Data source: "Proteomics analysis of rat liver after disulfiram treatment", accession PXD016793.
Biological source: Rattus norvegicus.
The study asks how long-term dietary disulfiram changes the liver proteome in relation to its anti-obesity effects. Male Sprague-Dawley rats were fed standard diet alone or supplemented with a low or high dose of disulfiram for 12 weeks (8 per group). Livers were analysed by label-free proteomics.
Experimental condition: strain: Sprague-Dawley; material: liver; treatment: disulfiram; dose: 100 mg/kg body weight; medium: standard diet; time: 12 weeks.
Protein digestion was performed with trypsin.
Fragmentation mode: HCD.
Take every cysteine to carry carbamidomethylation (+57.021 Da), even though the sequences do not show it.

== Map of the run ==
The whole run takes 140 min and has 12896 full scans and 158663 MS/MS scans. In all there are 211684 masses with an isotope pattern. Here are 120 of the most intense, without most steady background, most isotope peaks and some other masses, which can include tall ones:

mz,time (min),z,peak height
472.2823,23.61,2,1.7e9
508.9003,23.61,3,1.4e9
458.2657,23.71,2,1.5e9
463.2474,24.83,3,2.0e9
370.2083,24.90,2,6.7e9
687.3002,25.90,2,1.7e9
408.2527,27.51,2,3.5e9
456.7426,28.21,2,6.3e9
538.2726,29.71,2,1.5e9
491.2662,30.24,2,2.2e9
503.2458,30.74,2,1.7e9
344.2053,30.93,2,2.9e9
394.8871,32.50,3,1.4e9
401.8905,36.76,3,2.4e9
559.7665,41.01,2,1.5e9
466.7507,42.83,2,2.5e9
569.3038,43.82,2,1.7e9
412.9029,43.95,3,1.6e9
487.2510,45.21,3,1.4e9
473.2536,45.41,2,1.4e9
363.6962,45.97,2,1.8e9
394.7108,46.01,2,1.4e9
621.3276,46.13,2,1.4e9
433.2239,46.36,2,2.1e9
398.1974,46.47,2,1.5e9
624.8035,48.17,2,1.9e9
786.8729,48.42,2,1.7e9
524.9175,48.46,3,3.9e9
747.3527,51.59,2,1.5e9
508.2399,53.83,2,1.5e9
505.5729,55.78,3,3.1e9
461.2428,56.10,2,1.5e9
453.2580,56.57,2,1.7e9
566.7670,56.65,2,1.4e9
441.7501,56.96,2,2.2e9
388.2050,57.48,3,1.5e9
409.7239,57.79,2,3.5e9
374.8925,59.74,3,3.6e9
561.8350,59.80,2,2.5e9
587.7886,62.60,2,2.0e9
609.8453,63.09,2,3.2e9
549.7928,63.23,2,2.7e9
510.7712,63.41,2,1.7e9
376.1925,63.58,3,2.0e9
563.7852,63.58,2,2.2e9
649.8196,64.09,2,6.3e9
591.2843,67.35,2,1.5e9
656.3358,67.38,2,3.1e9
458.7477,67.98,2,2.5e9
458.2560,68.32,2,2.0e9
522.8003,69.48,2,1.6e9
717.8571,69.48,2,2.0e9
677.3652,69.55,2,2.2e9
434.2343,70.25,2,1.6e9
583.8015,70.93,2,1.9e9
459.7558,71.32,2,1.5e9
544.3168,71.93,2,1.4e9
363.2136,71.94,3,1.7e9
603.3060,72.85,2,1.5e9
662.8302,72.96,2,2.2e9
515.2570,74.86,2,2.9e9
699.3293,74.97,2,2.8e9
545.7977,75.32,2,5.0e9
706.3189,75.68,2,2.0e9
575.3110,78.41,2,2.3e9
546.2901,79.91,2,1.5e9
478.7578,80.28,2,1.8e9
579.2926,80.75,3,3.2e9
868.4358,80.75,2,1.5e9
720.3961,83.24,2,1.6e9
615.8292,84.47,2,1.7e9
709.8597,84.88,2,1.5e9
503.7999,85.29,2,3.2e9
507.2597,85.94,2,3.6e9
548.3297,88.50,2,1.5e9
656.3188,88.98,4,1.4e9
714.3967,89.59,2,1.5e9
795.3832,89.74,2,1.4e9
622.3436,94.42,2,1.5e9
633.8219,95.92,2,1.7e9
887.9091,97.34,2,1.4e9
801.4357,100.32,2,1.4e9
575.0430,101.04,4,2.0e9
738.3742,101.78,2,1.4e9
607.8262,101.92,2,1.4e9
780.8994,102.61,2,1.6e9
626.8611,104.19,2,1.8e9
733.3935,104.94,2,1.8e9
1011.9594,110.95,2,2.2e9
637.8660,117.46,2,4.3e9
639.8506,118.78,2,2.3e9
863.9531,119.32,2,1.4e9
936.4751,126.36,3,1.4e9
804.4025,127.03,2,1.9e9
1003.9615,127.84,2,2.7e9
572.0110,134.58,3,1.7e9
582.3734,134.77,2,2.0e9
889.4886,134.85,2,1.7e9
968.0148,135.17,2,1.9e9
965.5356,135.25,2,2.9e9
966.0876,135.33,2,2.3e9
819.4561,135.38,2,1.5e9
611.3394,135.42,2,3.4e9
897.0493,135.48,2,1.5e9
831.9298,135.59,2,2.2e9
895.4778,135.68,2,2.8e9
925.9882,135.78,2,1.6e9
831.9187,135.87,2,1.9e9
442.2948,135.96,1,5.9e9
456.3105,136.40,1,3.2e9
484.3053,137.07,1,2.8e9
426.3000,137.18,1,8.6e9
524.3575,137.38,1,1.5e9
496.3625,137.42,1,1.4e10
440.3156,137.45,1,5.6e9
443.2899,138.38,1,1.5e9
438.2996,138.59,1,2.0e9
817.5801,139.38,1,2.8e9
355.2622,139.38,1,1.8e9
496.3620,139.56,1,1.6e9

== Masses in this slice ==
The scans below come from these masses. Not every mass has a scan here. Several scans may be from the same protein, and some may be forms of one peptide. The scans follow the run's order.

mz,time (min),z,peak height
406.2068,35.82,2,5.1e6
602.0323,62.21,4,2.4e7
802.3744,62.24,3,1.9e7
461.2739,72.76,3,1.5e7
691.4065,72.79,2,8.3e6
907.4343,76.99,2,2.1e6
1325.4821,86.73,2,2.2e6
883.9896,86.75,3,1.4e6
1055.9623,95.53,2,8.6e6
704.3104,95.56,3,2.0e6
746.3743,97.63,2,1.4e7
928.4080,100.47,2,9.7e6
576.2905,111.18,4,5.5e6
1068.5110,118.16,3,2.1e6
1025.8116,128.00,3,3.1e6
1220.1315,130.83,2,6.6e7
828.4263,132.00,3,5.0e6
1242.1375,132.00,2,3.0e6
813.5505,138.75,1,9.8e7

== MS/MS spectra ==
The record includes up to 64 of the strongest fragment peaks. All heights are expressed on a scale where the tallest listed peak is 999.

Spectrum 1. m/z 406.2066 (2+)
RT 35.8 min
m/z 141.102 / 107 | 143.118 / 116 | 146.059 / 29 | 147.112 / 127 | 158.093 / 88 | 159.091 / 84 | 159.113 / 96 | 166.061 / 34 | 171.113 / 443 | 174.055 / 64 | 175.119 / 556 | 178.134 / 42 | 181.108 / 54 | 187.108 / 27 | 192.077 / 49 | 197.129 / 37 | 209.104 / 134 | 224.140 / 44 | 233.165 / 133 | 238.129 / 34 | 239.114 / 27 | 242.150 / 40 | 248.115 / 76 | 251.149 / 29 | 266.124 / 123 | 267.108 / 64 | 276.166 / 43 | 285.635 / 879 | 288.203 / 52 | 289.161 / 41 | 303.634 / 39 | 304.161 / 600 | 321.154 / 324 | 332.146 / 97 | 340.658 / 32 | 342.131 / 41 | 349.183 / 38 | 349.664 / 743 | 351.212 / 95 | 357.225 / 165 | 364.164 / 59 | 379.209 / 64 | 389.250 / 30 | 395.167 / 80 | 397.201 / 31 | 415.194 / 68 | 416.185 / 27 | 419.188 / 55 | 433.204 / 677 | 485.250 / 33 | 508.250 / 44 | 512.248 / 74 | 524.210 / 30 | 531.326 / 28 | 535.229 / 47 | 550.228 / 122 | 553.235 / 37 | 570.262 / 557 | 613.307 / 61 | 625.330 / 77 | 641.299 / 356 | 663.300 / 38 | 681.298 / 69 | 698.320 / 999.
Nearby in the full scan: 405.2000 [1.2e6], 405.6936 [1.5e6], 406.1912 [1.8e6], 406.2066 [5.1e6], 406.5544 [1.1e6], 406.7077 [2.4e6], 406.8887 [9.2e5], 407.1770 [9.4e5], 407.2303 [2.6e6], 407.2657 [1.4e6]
Identified fragments: y(1)+ at 175.119; y(2)+ at 304.161; y(3)+ at 433.204; y(4)+ at 570.262; y(4)++ at 285.635; y(5)+ at 641.299; y(5)++ at 321.154; y(6)+ at 698.320; y(6)++ at 349.664; b(2)+ at 171.113; b(3)+ at 242.150; b(4)+ at 379.209; b(5)+ at 508.250; y(1)-NH3+ at 158.093; y(3)-H2O+ at 415.194; y(4)-NH3+ at 553.235; y(6)-NH3+ at 681.298; y(6)-H2O++ at 340.658; b(3)-H2O+ at 224.140; a(2)+ at 143.118; a(4)+ at 351.212; precursor-H2O++ at 397.201; internal AH-CO at 181.108; internal AH at 209.104; internal HE-CO at 239.114; internal GAH at 266.124; internal HE at 267.108; internal GAHE at 395.167
First choice: LGAHEER (prob. 0.99)
From: Plasminogen (Plg, Q01177)

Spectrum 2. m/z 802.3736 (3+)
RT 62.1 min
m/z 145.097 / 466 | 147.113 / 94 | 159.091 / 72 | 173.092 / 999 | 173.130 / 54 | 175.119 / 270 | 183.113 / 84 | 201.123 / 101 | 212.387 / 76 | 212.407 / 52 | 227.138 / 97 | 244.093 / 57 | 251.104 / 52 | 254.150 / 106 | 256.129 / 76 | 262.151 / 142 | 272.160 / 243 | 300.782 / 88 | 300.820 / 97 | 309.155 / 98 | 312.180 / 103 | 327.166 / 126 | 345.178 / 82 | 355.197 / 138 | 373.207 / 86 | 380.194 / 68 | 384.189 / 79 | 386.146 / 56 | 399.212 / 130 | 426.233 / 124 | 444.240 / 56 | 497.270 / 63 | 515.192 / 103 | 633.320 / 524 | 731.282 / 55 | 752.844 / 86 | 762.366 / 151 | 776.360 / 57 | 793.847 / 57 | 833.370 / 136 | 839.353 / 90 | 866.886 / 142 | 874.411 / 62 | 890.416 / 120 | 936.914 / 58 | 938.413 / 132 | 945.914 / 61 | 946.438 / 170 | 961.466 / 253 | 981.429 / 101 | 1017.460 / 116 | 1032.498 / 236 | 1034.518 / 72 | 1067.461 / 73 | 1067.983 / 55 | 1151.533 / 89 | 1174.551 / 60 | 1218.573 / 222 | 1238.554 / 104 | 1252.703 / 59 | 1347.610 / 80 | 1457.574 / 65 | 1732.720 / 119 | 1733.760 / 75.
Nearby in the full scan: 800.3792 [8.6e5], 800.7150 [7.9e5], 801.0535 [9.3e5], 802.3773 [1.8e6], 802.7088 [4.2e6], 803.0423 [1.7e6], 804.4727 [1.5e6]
Identified fragments: y(1)+ at 175.119; y(2)+ at 312.180; y(3)+ at 399.212; y(5)+ at 633.320; y(6)+ at 762.366; y(7)+ at 890.416; y(8)+ at 961.466; y(9)+ at 1032.498; y(10)+ at 1218.573; y(11)+ at 1347.610; y(14)++ at 866.886; y(16)++ at 945.914; y(17)++ at 981.429; y(19)++ at 1067.461; b(2)+ at 173.092; b(3)+ at 272.160; b(4)+ at 373.207; b(5)+ at 444.240; y(16)-H2O++ at 936.914; b(3)-H2O+ at 254.150; b(4)-H2O+ at 355.197; b(5)-H2O+ at 426.233; b(6)-H2O+ at 497.270; a(2)+ at 145.097; internal VT-CO at 173.130; internal VT-H2O at 183.113; internal VT at 201.123; internal GTP at 256.129; internal AGTP at 327.166; internal PCQ at 386.146; internal PCQE at 515.192; W immonium at 159.091
First choice: TAVTAAGTPCQEWAAQEPHSHR (prob. 0.99)
From: Plasminogen (Plg, Q01177)

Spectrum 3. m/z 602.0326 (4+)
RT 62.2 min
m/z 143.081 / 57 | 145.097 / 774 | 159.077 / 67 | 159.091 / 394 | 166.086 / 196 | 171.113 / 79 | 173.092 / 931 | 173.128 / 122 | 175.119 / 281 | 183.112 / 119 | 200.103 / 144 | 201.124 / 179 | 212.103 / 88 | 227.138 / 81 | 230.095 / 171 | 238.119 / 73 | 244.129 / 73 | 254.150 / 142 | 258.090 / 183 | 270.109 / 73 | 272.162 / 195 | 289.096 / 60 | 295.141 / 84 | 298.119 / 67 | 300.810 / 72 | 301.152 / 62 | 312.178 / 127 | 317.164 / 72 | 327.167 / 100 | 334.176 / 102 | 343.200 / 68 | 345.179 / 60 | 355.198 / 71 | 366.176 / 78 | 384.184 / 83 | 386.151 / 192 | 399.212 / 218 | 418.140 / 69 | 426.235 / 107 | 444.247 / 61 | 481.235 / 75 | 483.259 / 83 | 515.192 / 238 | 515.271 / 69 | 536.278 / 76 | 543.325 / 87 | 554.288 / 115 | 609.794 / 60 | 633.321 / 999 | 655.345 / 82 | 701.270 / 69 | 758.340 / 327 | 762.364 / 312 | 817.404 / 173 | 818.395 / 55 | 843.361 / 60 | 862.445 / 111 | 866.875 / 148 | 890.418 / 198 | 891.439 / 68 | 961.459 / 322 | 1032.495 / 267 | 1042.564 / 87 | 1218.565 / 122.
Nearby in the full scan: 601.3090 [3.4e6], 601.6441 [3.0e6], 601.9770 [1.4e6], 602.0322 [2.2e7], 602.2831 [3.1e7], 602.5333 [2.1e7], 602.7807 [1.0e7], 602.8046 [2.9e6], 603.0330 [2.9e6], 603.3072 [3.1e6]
Same neutral mass as scan 2, at another charge and at about the same time. Recurring here: that scan's y(3)+, y(5)+, y(6)+, y(7)+, y(8)+, y(9)+, y(10)+ and y(14)++.
Identified fragments: y(1)+ at 175.119; y(2)+ at 312.178; y(3)+ at 399.212; y(4)+ at 536.278; y(5)+ at 633.321; y(5)++ at 317.164; y(6)+ at 762.364; y(7)+ at 890.418; y(8)+ at 961.459; y(8)++ at 481.235; y(9)+ at 1032.495; y(10)+ at 1218.565; y(10)++ at 609.794; y(14)++ at 866.875; b(2)+ at 173.092; b(3)+ at 272.162; b(5)+ at 444.247; b(3)-H2O+ at 254.150; b(4)-H2O+ at 355.198; b(5)-H2O+ at 426.235; b(7)-H2O+ at 554.288; b(8)-H2O+ at 655.345; a(2)+ at 145.097; internal AA at 143.081; internal GT at 159.077; internal AV at 171.113; internal VT-CO at 173.128; internal VT-H2O at 183.112; internal AQ at 200.103; internal VT at 201.124; internal PC-CO at 230.095; internal TAA at 244.129; internal PC at 258.090; internal CQ at 289.096; internal TAAG at 301.152; internal AGTP at 327.167; internal AVTA at 343.200; internal PCQ at 386.151; internal CQE at 418.140; internal PCQE at 515.192; internal PCQEW at 701.270; W immonium at 159.091
First choice: TAVTAAGTPCQEWAAQEPHSHR (prob. 0.99)
From: Plasminogen (Plg, Q01177)

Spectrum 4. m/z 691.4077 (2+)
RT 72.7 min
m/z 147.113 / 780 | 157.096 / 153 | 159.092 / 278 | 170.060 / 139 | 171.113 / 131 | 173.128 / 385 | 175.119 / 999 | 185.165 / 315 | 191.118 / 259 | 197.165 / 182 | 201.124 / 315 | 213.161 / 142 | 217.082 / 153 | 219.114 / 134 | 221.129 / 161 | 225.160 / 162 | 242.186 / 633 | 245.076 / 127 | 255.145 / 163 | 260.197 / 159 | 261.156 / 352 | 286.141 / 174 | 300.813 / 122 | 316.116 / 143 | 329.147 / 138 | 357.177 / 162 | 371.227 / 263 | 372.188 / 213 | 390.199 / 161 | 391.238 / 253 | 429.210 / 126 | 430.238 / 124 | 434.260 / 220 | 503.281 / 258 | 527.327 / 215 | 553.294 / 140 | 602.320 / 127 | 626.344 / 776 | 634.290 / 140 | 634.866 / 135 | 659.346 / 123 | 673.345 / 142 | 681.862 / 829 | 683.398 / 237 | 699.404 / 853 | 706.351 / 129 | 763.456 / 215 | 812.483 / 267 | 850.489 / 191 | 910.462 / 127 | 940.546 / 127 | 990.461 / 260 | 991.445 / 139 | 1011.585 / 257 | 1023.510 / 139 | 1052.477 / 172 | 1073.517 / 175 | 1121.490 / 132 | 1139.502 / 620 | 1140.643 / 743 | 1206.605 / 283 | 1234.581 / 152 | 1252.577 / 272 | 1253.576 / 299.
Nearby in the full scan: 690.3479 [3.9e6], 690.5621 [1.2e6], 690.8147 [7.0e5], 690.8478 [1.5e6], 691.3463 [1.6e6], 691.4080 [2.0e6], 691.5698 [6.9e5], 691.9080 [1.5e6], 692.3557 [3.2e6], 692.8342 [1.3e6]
Identified fragments: y(1)+ at 147.113; y(2)+ at 261.156; y(3)+ at 390.199; y(4)+ at 503.281; y(6)+ at 699.404; y(7)+ at 812.483; y(8)+ at 940.546; y(9)+ at 1011.585; y(10)+ at 1140.643; y(11)++ at 634.866; b(2)+ at 242.186; b(3)+ at 371.227; b(6)+ at 683.398; y(3)-H2O+ at 372.188; y(11)-NH3++ at 626.344; b(2)-NH3+ at 225.160; b(5)-NH3+ at 553.294; internal EAQ at 329.147; internal IEN at 357.177
First choice: LKEAQLPVIENK (prob. 0.99)
From: Plasminogen (Plg, Q01177)

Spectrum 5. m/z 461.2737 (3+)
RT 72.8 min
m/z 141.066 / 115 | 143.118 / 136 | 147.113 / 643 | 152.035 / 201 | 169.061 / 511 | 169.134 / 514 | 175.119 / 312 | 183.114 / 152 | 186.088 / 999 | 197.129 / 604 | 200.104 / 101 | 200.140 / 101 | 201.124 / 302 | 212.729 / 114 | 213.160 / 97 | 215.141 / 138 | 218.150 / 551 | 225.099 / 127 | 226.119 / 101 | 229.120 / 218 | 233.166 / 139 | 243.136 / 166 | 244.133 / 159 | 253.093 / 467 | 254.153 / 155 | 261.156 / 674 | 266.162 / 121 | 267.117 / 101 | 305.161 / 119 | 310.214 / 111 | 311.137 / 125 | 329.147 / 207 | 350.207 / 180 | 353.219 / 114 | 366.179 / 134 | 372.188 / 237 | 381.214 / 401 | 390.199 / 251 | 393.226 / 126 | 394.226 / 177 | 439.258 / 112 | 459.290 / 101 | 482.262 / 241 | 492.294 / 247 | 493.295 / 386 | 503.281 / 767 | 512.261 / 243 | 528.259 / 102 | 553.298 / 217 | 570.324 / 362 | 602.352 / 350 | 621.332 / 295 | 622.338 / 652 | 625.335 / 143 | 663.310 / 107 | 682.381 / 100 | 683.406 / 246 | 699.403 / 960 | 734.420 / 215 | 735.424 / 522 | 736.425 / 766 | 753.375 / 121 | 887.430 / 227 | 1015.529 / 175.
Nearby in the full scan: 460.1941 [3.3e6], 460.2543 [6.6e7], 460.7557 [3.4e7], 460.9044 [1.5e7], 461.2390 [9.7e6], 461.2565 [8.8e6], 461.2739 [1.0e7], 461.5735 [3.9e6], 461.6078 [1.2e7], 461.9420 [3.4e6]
The same neutral mass as scan 4, at another charge and at about the same time. The peaks in common include scan 4's b(6)+, y(1)+, y(2)+, y(3)+, y(4)+ and y(6)+.
Identified fragments: y(1)+ at 147.113; y(2)+ at 261.156; y(3)+ at 390.199; y(4)+ at 503.281; y(5)+ at 602.352; y(6)+ at 699.403; y(6)++ at 350.207; b(5)+ at 570.324; b(6)+ at 683.406; y(2)-NH3+ at 244.133; y(3)-H2O+ at 372.188; y(4)-H2O++ at 243.136; y(6)-NH3+ at 682.381; b(3)-H2O+ at 353.219; b(5)-NH3+ at 553.298; internal LPV at 310.214; internal EAQ-H2O at 311.137; internal EAQ at 329.147; internal PVIE at 439.258
First choice: LKEAQLPVIENK (prob. 0.99)
From: Plasminogen (Plg, Q01177)

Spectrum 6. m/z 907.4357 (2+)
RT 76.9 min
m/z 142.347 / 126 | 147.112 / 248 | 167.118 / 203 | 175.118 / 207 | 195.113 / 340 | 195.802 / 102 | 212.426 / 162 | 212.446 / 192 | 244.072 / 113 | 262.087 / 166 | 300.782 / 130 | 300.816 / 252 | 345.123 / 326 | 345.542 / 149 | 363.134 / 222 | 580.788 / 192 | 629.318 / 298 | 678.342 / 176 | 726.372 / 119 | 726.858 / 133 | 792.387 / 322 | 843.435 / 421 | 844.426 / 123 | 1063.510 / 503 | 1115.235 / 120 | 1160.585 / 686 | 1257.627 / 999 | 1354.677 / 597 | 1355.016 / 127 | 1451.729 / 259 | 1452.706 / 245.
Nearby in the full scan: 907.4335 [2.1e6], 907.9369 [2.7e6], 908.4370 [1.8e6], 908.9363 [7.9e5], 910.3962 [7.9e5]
Identified fragments: y(1)+ at 147.112; y(9)+ at 1063.510; y(10)+ at 1160.585; y(10)++ at 580.788; y(11)+ at 1257.627; y(11)++ at 629.318; y(12)+ at 1354.677; y(13)+ at 1451.729; y(13)++ at 726.372; b(2)+ at 262.087; b(3)+ at 363.134; b(2)-H2O+ at 244.072; b(3)-H2O+ at 345.123; internal PP-CO at 167.118; internal PP at 195.113
First choice: CTTPPPPPGPTYQCLK (prob. 0.90)
From: Plasminogen (Plg, Q01177)

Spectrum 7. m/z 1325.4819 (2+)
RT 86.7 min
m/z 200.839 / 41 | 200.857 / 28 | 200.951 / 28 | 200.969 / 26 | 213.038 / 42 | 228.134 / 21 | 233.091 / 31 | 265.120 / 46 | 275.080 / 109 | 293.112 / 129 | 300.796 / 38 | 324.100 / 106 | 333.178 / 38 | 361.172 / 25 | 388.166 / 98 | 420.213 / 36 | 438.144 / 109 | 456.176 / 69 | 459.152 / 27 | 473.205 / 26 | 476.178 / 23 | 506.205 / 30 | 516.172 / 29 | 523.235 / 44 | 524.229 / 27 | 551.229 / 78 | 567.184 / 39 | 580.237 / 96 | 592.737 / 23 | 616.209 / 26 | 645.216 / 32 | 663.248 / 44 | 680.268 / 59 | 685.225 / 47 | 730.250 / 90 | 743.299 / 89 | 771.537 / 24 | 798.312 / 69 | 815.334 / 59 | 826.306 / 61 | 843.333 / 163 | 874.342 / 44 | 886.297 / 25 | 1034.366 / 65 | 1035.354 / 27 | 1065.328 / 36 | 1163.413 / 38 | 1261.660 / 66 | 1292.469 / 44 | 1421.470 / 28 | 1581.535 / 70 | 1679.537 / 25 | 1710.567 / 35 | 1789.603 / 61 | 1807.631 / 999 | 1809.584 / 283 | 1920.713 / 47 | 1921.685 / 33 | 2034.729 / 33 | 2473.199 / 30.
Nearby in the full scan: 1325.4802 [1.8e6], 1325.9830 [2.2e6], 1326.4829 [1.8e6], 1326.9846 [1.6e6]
Identified fragments: y(3)+ at 333.178; y(4)+ at 420.213; y(5)+ at 580.237; y(6)+ at 743.299; y(7)+ at 874.342; y(8)+ at 1034.366; y(9)+ at 1163.413; y(10)+ at 1292.469; y(12)+ at 1581.535; y(13)+ at 1710.567; y(14)+ at 1807.631; y(15)+ at 1920.713; y(16)+ at 2034.729; b(2)+ at 293.112; b(3)+ at 456.176; b(4)+ at 616.209; b(5)+ at 730.250; b(6)+ at 843.333; y(14)-H2O+ at 1789.603; b(6)-NH3+ at 826.306; a(2)+ at 265.120; a(6)+ at 815.334; internal NI at 228.134; internal CN at 275.080; internal YC at 324.100; internal CNI at 388.166; internal YCN at 438.144; internal PECE at 516.172; internal YCNI at 551.229; internal EYCN at 567.184; internal PECEE at 645.216
First choice: YEYCNIPECEEECMYCSGEK (prob. 0.99)
From: Plasminogen (Plg, Q01177)

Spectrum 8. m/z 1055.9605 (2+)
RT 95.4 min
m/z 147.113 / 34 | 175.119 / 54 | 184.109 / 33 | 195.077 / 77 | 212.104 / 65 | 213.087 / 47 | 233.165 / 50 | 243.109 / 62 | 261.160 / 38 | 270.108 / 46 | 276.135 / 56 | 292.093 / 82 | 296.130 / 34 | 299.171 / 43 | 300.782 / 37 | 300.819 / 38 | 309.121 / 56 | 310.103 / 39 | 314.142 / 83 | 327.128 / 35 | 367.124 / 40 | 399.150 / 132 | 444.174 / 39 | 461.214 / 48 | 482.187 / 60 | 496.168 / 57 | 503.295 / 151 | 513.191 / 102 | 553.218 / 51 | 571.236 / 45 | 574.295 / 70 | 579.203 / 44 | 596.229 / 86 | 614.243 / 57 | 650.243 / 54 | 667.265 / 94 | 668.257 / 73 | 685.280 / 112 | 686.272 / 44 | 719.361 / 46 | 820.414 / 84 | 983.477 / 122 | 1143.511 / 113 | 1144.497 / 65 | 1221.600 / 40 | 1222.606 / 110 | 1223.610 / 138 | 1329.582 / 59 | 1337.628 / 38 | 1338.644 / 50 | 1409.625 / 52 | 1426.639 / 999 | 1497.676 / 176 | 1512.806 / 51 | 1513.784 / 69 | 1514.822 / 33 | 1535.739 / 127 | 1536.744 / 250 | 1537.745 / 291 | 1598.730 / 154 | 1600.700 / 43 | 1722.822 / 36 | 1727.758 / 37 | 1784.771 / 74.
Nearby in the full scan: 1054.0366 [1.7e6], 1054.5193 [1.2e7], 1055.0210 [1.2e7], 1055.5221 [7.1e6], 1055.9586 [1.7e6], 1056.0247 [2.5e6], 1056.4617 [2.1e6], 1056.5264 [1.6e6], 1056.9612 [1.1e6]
Identified fragments: y(1)+ at 175.119; y(4)+ at 503.295; y(6)+ at 719.361; y(7)+ at 820.414; y(8)+ at 983.477; y(9)+ at 1143.511; y(10)+ at 1329.582; y(11)+ at 1426.639; y(12)+ at 1497.676; y(13)+ at 1598.730; y(14)+ at 1727.758; y(15)+ at 1784.771; b(2)+ at 212.104; b(3)+ at 327.128; b(5)+ at 513.191; b(6)+ at 614.243; b(7)+ at 685.280; y(11)-NH3+ at 1409.625; b(2)-NH3+ at 195.077; b(3)-H2O+ at 309.121; b(3)-NH3+ at 310.103; b(4)-NH3+ at 367.124; b(5)-NH3+ at 496.168; b(6)-H2O+ at 596.229; b(7)-H2O+ at 667.265; b(7)-NH3+ at 668.257; a(2)+ at 184.109; internal PD at 213.087; internal PDG at 270.108; internal PDGE at 399.150; internal PDGETA at 571.236
First choice: NPDGETAPWCYTTDSQLR (prob. 0.99)
From: Plasminogen (Plg, Q01177)

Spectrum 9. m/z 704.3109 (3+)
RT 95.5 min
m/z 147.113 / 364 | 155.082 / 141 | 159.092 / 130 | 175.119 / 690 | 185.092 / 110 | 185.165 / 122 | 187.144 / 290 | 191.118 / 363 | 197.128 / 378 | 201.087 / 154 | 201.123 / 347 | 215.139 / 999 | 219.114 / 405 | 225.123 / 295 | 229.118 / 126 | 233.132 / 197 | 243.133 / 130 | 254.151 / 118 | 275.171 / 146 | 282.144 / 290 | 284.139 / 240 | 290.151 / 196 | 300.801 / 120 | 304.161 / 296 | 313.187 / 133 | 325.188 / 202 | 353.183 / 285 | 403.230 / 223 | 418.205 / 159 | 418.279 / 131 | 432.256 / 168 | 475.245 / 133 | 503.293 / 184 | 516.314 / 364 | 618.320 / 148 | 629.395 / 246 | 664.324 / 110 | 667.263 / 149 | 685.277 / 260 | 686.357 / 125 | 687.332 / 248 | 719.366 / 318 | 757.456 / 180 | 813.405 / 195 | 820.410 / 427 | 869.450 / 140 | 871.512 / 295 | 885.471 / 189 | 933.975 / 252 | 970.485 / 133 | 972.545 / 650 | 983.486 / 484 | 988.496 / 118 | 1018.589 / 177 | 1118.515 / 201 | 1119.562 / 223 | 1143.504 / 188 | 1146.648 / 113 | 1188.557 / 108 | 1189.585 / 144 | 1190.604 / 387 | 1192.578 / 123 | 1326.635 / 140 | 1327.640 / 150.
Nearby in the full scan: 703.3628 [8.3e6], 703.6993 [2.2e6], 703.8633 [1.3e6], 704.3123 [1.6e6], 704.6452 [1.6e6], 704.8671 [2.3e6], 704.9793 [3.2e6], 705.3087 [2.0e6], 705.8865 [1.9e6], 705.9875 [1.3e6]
Same neutral mass as scan 8, in a different charge state and at about the same time. The peaks in common include that scan's b(7)+, y(1)+, y(4)+, y(6)+, y(7)+, y(8)+ and y(9)+.
Identified fragments: y(1)+ at 175.119; y(4)+ at 503.293; y(5)+ at 618.320; y(6)+ at 719.366; y(7)+ at 820.410; y(8)+ at 983.486; y(9)+ at 1143.504; b(7)+ at 685.277; b(7)-H2O+ at 667.263; W immonium at 159.092
First choice: NPDGETAPWCYTTDSQLR (prob. 0.90)
From: Plasminogen (Plg, Q01177)
Probably co-isolated: AFAM(+15.99)TNQILVER, charge 2, m/z 704.87; its peaks: b(2)+ at 219.114; b(3)+ at 290.151; y(2)+ at 304.161; y(3)+ at 403.230; y(4)+ at 516.314; y(5)+ at 629.395; y(6)+ at 757.456; y(8)+ at 972.545

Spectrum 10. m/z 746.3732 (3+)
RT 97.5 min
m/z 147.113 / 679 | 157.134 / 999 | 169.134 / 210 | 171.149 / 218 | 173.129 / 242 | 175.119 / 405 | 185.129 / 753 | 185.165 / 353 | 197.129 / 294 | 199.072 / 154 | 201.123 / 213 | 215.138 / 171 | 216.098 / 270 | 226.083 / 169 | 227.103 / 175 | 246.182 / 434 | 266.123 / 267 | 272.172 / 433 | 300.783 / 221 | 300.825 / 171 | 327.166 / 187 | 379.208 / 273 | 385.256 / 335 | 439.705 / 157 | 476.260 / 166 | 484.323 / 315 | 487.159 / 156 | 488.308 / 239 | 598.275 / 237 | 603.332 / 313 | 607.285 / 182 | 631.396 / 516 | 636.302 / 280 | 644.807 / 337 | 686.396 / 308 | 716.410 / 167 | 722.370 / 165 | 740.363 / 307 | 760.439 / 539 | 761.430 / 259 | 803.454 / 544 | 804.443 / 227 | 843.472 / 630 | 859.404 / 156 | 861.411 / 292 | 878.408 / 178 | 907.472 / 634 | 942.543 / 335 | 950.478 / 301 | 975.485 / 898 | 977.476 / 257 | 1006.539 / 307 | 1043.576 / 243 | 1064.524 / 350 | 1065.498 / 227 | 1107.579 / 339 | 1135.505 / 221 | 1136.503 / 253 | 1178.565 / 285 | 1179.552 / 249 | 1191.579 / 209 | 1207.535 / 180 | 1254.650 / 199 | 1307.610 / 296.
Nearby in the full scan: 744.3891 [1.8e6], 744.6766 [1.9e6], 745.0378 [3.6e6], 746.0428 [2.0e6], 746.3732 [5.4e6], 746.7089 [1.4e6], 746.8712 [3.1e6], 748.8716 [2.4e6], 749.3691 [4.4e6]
Identified fragments: y(1)+ at 175.119; y(2)+ at 272.172; y(3)+ at 385.256; y(4)+ at 484.323; y(5)+ at 631.396; y(6)+ at 760.439; y(7)+ at 907.472; y(8)+ at 1006.539; y(9)+ at 1107.579; y(10)+ at 1254.650; b(2)+ at 216.098; y(7)-CH4SO+ at 843.472; y(8)-CH4SO+ at 942.543; b(2)-NH3+ at 199.072; b(8)-NH3+ at 878.408; b(8)-NH3++ at 439.705; b(11)-NH3++ at 607.285; precursor-NH3+++ at 740.363
First choice: QSGVKEEHSFTVM(+15.99)EFVLPR via the M+1 peak (prob. 0.90)
From: Alpha-1-inhibitor 3 (A1i3, P14046) (or a close relative)

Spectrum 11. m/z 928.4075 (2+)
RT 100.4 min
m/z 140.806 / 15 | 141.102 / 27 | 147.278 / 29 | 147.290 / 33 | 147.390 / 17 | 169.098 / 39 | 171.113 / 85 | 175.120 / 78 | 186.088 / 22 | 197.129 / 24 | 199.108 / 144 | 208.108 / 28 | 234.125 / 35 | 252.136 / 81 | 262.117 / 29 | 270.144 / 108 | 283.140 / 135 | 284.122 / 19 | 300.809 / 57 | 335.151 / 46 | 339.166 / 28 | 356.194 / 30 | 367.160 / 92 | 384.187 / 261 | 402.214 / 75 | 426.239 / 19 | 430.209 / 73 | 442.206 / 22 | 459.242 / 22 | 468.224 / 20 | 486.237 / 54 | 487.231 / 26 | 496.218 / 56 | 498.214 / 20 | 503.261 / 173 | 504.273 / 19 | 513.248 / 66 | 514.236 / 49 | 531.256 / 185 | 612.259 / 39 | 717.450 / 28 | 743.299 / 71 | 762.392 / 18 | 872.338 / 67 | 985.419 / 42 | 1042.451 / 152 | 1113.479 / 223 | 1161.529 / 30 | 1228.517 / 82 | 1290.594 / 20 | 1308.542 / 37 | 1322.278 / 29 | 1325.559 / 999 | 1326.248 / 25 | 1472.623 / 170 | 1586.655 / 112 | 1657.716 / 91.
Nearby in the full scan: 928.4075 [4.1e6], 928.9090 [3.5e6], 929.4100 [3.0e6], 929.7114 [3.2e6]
Identified fragments: y(1)+ at 175.120; y(2)+ at 335.151; y(3)+ at 498.214; y(4)+ at 612.259; y(5)+ at 743.299; y(6)+ at 872.338; y(7)+ at 985.419; y(8)+ at 1042.451; y(9)+ at 1113.479; y(10)+ at 1228.517; y(11)+ at 1325.559; y(12)+ at 1472.623; y(13)+ at 1586.655; y(14)+ at 1657.716; b(2)+ at 199.108; b(3)+ at 270.144; b(4)+ at 384.187; b(5)+ at 531.256; y(11)-NH3+ at 1308.542; b(3)-H2O+ at 252.136; b(4)-NH3+ at 367.160; b(5)-H2O+ at 513.248; b(5)-NH3+ at 514.236; a(2)+ at 171.113; a(4)+ at 356.194; a(5)+ at 503.261; internal PA-CO at 141.102; internal PA at 169.098; internal AN at 186.088; internal NF-CO at 234.125; internal NF at 262.117; internal PAN at 283.140; internal PDA at 284.122; internal PANF at 430.209
First choice: TPANFPDAGLEMNYCR (prob. 0.99)
From: Plasminogen (Plg, Q01177)

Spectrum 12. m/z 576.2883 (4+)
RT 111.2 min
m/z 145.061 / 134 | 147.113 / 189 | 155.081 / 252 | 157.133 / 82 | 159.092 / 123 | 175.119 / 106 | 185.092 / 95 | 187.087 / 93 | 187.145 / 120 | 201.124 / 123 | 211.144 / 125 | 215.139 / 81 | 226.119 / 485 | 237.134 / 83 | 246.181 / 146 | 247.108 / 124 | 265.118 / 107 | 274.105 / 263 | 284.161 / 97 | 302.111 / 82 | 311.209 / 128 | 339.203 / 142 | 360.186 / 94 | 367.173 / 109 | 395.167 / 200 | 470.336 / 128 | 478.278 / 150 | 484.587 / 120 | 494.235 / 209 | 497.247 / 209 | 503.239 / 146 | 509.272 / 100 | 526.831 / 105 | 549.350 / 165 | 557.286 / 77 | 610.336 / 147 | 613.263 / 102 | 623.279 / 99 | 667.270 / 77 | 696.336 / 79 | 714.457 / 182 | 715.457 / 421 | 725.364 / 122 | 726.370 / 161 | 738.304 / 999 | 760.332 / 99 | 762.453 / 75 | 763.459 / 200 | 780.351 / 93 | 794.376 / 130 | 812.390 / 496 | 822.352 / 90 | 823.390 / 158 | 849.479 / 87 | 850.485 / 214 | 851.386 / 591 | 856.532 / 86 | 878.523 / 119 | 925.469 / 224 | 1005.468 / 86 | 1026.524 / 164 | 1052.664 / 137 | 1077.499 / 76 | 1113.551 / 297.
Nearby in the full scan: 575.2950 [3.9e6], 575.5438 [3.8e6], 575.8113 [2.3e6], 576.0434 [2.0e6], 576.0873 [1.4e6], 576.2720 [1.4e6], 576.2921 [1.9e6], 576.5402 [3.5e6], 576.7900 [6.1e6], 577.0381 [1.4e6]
Identified fragments: -
First choice: unknown

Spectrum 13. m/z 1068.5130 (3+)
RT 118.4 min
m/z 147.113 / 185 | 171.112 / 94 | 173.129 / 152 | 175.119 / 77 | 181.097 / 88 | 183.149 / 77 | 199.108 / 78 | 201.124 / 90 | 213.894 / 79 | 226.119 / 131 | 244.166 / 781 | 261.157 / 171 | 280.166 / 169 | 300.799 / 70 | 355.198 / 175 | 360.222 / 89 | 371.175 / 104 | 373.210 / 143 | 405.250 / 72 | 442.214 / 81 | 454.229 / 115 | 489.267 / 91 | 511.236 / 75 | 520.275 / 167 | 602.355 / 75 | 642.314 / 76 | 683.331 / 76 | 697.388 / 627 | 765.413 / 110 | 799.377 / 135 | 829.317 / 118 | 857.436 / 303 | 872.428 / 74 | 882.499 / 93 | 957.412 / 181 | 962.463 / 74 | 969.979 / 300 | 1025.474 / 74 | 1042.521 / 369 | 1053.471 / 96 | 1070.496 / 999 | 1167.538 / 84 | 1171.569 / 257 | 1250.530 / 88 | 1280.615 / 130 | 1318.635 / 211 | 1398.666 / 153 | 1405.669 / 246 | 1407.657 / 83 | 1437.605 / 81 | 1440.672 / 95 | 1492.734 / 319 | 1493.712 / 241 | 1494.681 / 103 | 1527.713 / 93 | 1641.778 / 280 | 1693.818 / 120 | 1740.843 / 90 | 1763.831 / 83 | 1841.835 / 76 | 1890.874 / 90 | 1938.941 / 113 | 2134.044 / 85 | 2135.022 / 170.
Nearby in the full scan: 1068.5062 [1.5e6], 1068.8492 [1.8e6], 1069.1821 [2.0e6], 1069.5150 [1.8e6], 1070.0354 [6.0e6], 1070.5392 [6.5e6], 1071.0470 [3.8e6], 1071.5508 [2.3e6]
Identified fragments: y(1)+ at 147.113; y(2)+ at 244.166; y(3)+ at 373.210; y(6)+ at 697.388; y(8)+ at 882.499; y(9)+ at 1042.521; y(10)+ at 1171.569; y(11)+ at 1318.635; y(12)+ at 1405.669; y(13)+ at 1492.734; y(16)+ at 1763.831; y(17)++ at 962.463; y(19)+ at 2134.044; b(3)+ at 405.250; b(4)+ at 520.275; b(5)+ at 683.331; b(7)+ at 957.412; b(8)+ at 1070.496; b(9)+ at 1167.538; b(10)+ at 1280.615; b(11)+ at 1440.672; y(3)-H2O+ at 355.198; b(8)-NH3+ at 1053.471; b(12)-H2O+ at 1493.712; b(12)-NH3+ at 1494.681; b(14)-H2O+ at 1693.818; b(24)-NH3++ at 1407.657; internal SL-CO at 173.129; internal SL at 201.124; internal PQ at 226.119; internal PLC at 371.175; internal PLCA at 442.214; internal PQVE at 454.229
First choice: KLYDYCNIPLCASLSSFECGKPQVEPK (prob. 0.99)
From: Plasminogen (Plg, Q01177)

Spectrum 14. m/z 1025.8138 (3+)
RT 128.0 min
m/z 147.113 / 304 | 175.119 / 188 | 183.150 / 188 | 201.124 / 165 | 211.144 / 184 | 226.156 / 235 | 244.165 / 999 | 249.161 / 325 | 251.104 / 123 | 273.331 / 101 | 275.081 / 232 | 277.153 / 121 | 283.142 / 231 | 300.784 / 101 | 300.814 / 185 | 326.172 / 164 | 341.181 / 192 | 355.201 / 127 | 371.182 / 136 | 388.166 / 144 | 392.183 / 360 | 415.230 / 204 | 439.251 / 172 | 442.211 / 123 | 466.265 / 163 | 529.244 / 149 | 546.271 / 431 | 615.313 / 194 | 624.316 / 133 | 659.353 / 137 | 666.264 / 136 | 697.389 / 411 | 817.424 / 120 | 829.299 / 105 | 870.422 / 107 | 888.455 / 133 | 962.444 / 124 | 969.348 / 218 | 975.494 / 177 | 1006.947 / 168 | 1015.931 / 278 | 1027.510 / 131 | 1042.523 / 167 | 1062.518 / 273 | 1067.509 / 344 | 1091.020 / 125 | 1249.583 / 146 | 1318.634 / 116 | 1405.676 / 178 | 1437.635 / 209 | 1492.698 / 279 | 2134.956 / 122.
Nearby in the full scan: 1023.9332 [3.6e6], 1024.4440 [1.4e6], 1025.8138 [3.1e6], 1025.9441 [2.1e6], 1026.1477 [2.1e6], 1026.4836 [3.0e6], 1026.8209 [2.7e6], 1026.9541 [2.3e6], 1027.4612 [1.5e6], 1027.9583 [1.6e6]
Relative to scan 13, this peptide measures about 128.10 Da lighter. Shared peaks include scan 13's y(1)+, y(2)+, y(6)+, y(9)+, y(11)+, y(12)+ and y(17)++. Shifted by that mass: that scan's b(3)+ to 277.153 (b(2)+ here), b(4)+ to 392.183 (b(3)+ here).
Identified fragments: y(1)+ at 147.113; y(2)+ at 244.165; y(6)+ at 697.389; y(9)+ at 1042.523; y(11)+ at 1318.634; y(12)+ at 1405.676; y(13)+ at 1492.698; y(17)++ at 962.444; y(19)++ at 1067.509; b(2)+ at 277.153; b(3)+ at 392.183; y(2)-H2O+ at 226.156; y(3)-H2O+ at 355.201; a(2)+ at 249.161; internal VEP at 326.172; internal CNI at 388.166; internal PLCA at 442.211; internal PLCAS at 529.244
First choice: LYDYCNIPLCASLSSFECGKPQVEPK (prob. 0.90)
From: Plasminogen (Plg, Q01177)

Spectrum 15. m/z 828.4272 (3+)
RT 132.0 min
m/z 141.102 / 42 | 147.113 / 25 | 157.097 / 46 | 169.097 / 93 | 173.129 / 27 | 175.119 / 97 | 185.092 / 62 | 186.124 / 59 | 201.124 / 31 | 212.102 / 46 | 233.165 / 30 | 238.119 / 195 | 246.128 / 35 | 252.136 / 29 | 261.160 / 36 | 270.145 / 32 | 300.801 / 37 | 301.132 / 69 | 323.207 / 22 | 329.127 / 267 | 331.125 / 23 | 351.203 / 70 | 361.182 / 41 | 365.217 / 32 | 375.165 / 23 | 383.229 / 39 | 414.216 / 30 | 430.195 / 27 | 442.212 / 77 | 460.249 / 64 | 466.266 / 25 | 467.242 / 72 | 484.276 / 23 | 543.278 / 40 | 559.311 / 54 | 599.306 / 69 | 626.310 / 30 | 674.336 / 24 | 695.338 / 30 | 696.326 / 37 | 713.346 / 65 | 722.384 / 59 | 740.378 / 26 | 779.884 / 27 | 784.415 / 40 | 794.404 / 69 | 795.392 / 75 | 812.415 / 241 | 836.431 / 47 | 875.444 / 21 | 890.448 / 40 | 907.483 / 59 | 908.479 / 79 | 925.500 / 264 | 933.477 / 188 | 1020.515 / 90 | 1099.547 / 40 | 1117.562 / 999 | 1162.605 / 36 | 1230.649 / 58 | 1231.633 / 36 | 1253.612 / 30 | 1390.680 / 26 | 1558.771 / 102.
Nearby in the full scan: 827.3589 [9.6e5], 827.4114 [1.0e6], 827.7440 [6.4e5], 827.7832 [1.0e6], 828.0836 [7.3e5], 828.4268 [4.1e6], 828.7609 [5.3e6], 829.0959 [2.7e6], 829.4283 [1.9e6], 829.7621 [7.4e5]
Identified fragments: y(1)+ at 175.119; y(3)+ at 361.182; y(4)+ at 460.249; y(6)+ at 722.384; y(7)+ at 836.431; y(8)+ at 933.477; y(8)++ at 467.242; y(9)+ at 1020.515; y(10)+ at 1117.562; y(11)+ at 1230.649; y(12)+ at 1390.680; y(14)+ at 1558.771; y(14)++ at 779.884; b(2)+ at 169.097; b(3)+ at 270.145; b(4)+ at 383.229; b(5)+ at 484.276; b(6)+ at 599.306; b(7)+ at 713.346; b(8)+ at 812.415; b(9)+ at 925.500; b(12)+ at 1253.612; y(10)-H2O+ at 1099.547; b(3)-H2O+ at 252.136; b(4)-H2O+ at 365.217; b(5)-H2O+ at 466.266; b(7)-H2O+ at 695.338; b(7)-NH3+ at 696.326; b(8)-H2O+ at 794.404; b(8)-NH3+ at 795.392; b(9)-H2O+ at 907.483; b(9)-NH3+ at 908.479; a(2)+ at 141.102; a(8)+ at 784.415; internal PS-CO at 157.097; internal PS at 185.092; internal PN at 212.102; internal PAC at 329.127; internal TDN at 331.125; internal PNY at 375.165; internal TDNV at 430.195; internal IPAC at 442.212
First choice: PATITDNVIPACLPSPNYVVADR (prob. 0.99)
From: Plasminogen (Plg, Q01177)

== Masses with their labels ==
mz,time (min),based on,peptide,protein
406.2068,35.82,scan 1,LGAHEER,Plg
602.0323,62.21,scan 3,TAVTAAGTPCQEWAAQEPHSHR,Plg
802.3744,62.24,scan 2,TAVTAAGTPCQEWAAQEPHSHR,Plg
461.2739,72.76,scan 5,LKEAQLPVIENK,Plg
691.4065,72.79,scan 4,LKEAQLPVIENK,Plg
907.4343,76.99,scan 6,CTTPPPPPGPTYQCLK,Plg
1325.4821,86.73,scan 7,YEYCNIPECEEECMYCSGEK,Plg
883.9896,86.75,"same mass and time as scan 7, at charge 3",YEYCNIPECEEECMYCSGEK,Plg
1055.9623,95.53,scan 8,NPDGETAPWCYTTDSQLR,Plg
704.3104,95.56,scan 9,NPDGETAPWCYTTDSQLR,Plg
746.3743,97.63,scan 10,QSGVKEEHSFTVM(+15.99)EFVLPR via the M+1 peak,A1i3 (or a close relative)
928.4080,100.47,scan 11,TPANFPDAGLEMNYCR,Plg
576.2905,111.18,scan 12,no label,-
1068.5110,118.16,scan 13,KLYDYCNIPLCASLSSFECGKPQVEPK,Plg
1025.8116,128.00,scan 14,LYDYCNIPLCASLSSFECGKPQVEPK,Plg
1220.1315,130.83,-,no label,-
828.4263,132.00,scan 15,PATITDNVIPACLPSPNYVVADR,Plg
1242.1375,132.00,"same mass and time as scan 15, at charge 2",PATITDNVIPACLPSPNYVVADR,Plg
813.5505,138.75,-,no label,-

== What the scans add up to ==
- Scans 1, 2, 3, 4, 5, 6, 7, 8, 9, 11, 13, 14 and 15: 10 peptides of Plasminogen (Plg, Q01177). These scans cover residues 173-192, 262-277, 326-343, 411-426, 493-514, 550-576, 639-645, 676-698 and 718-729 of its 812 residues.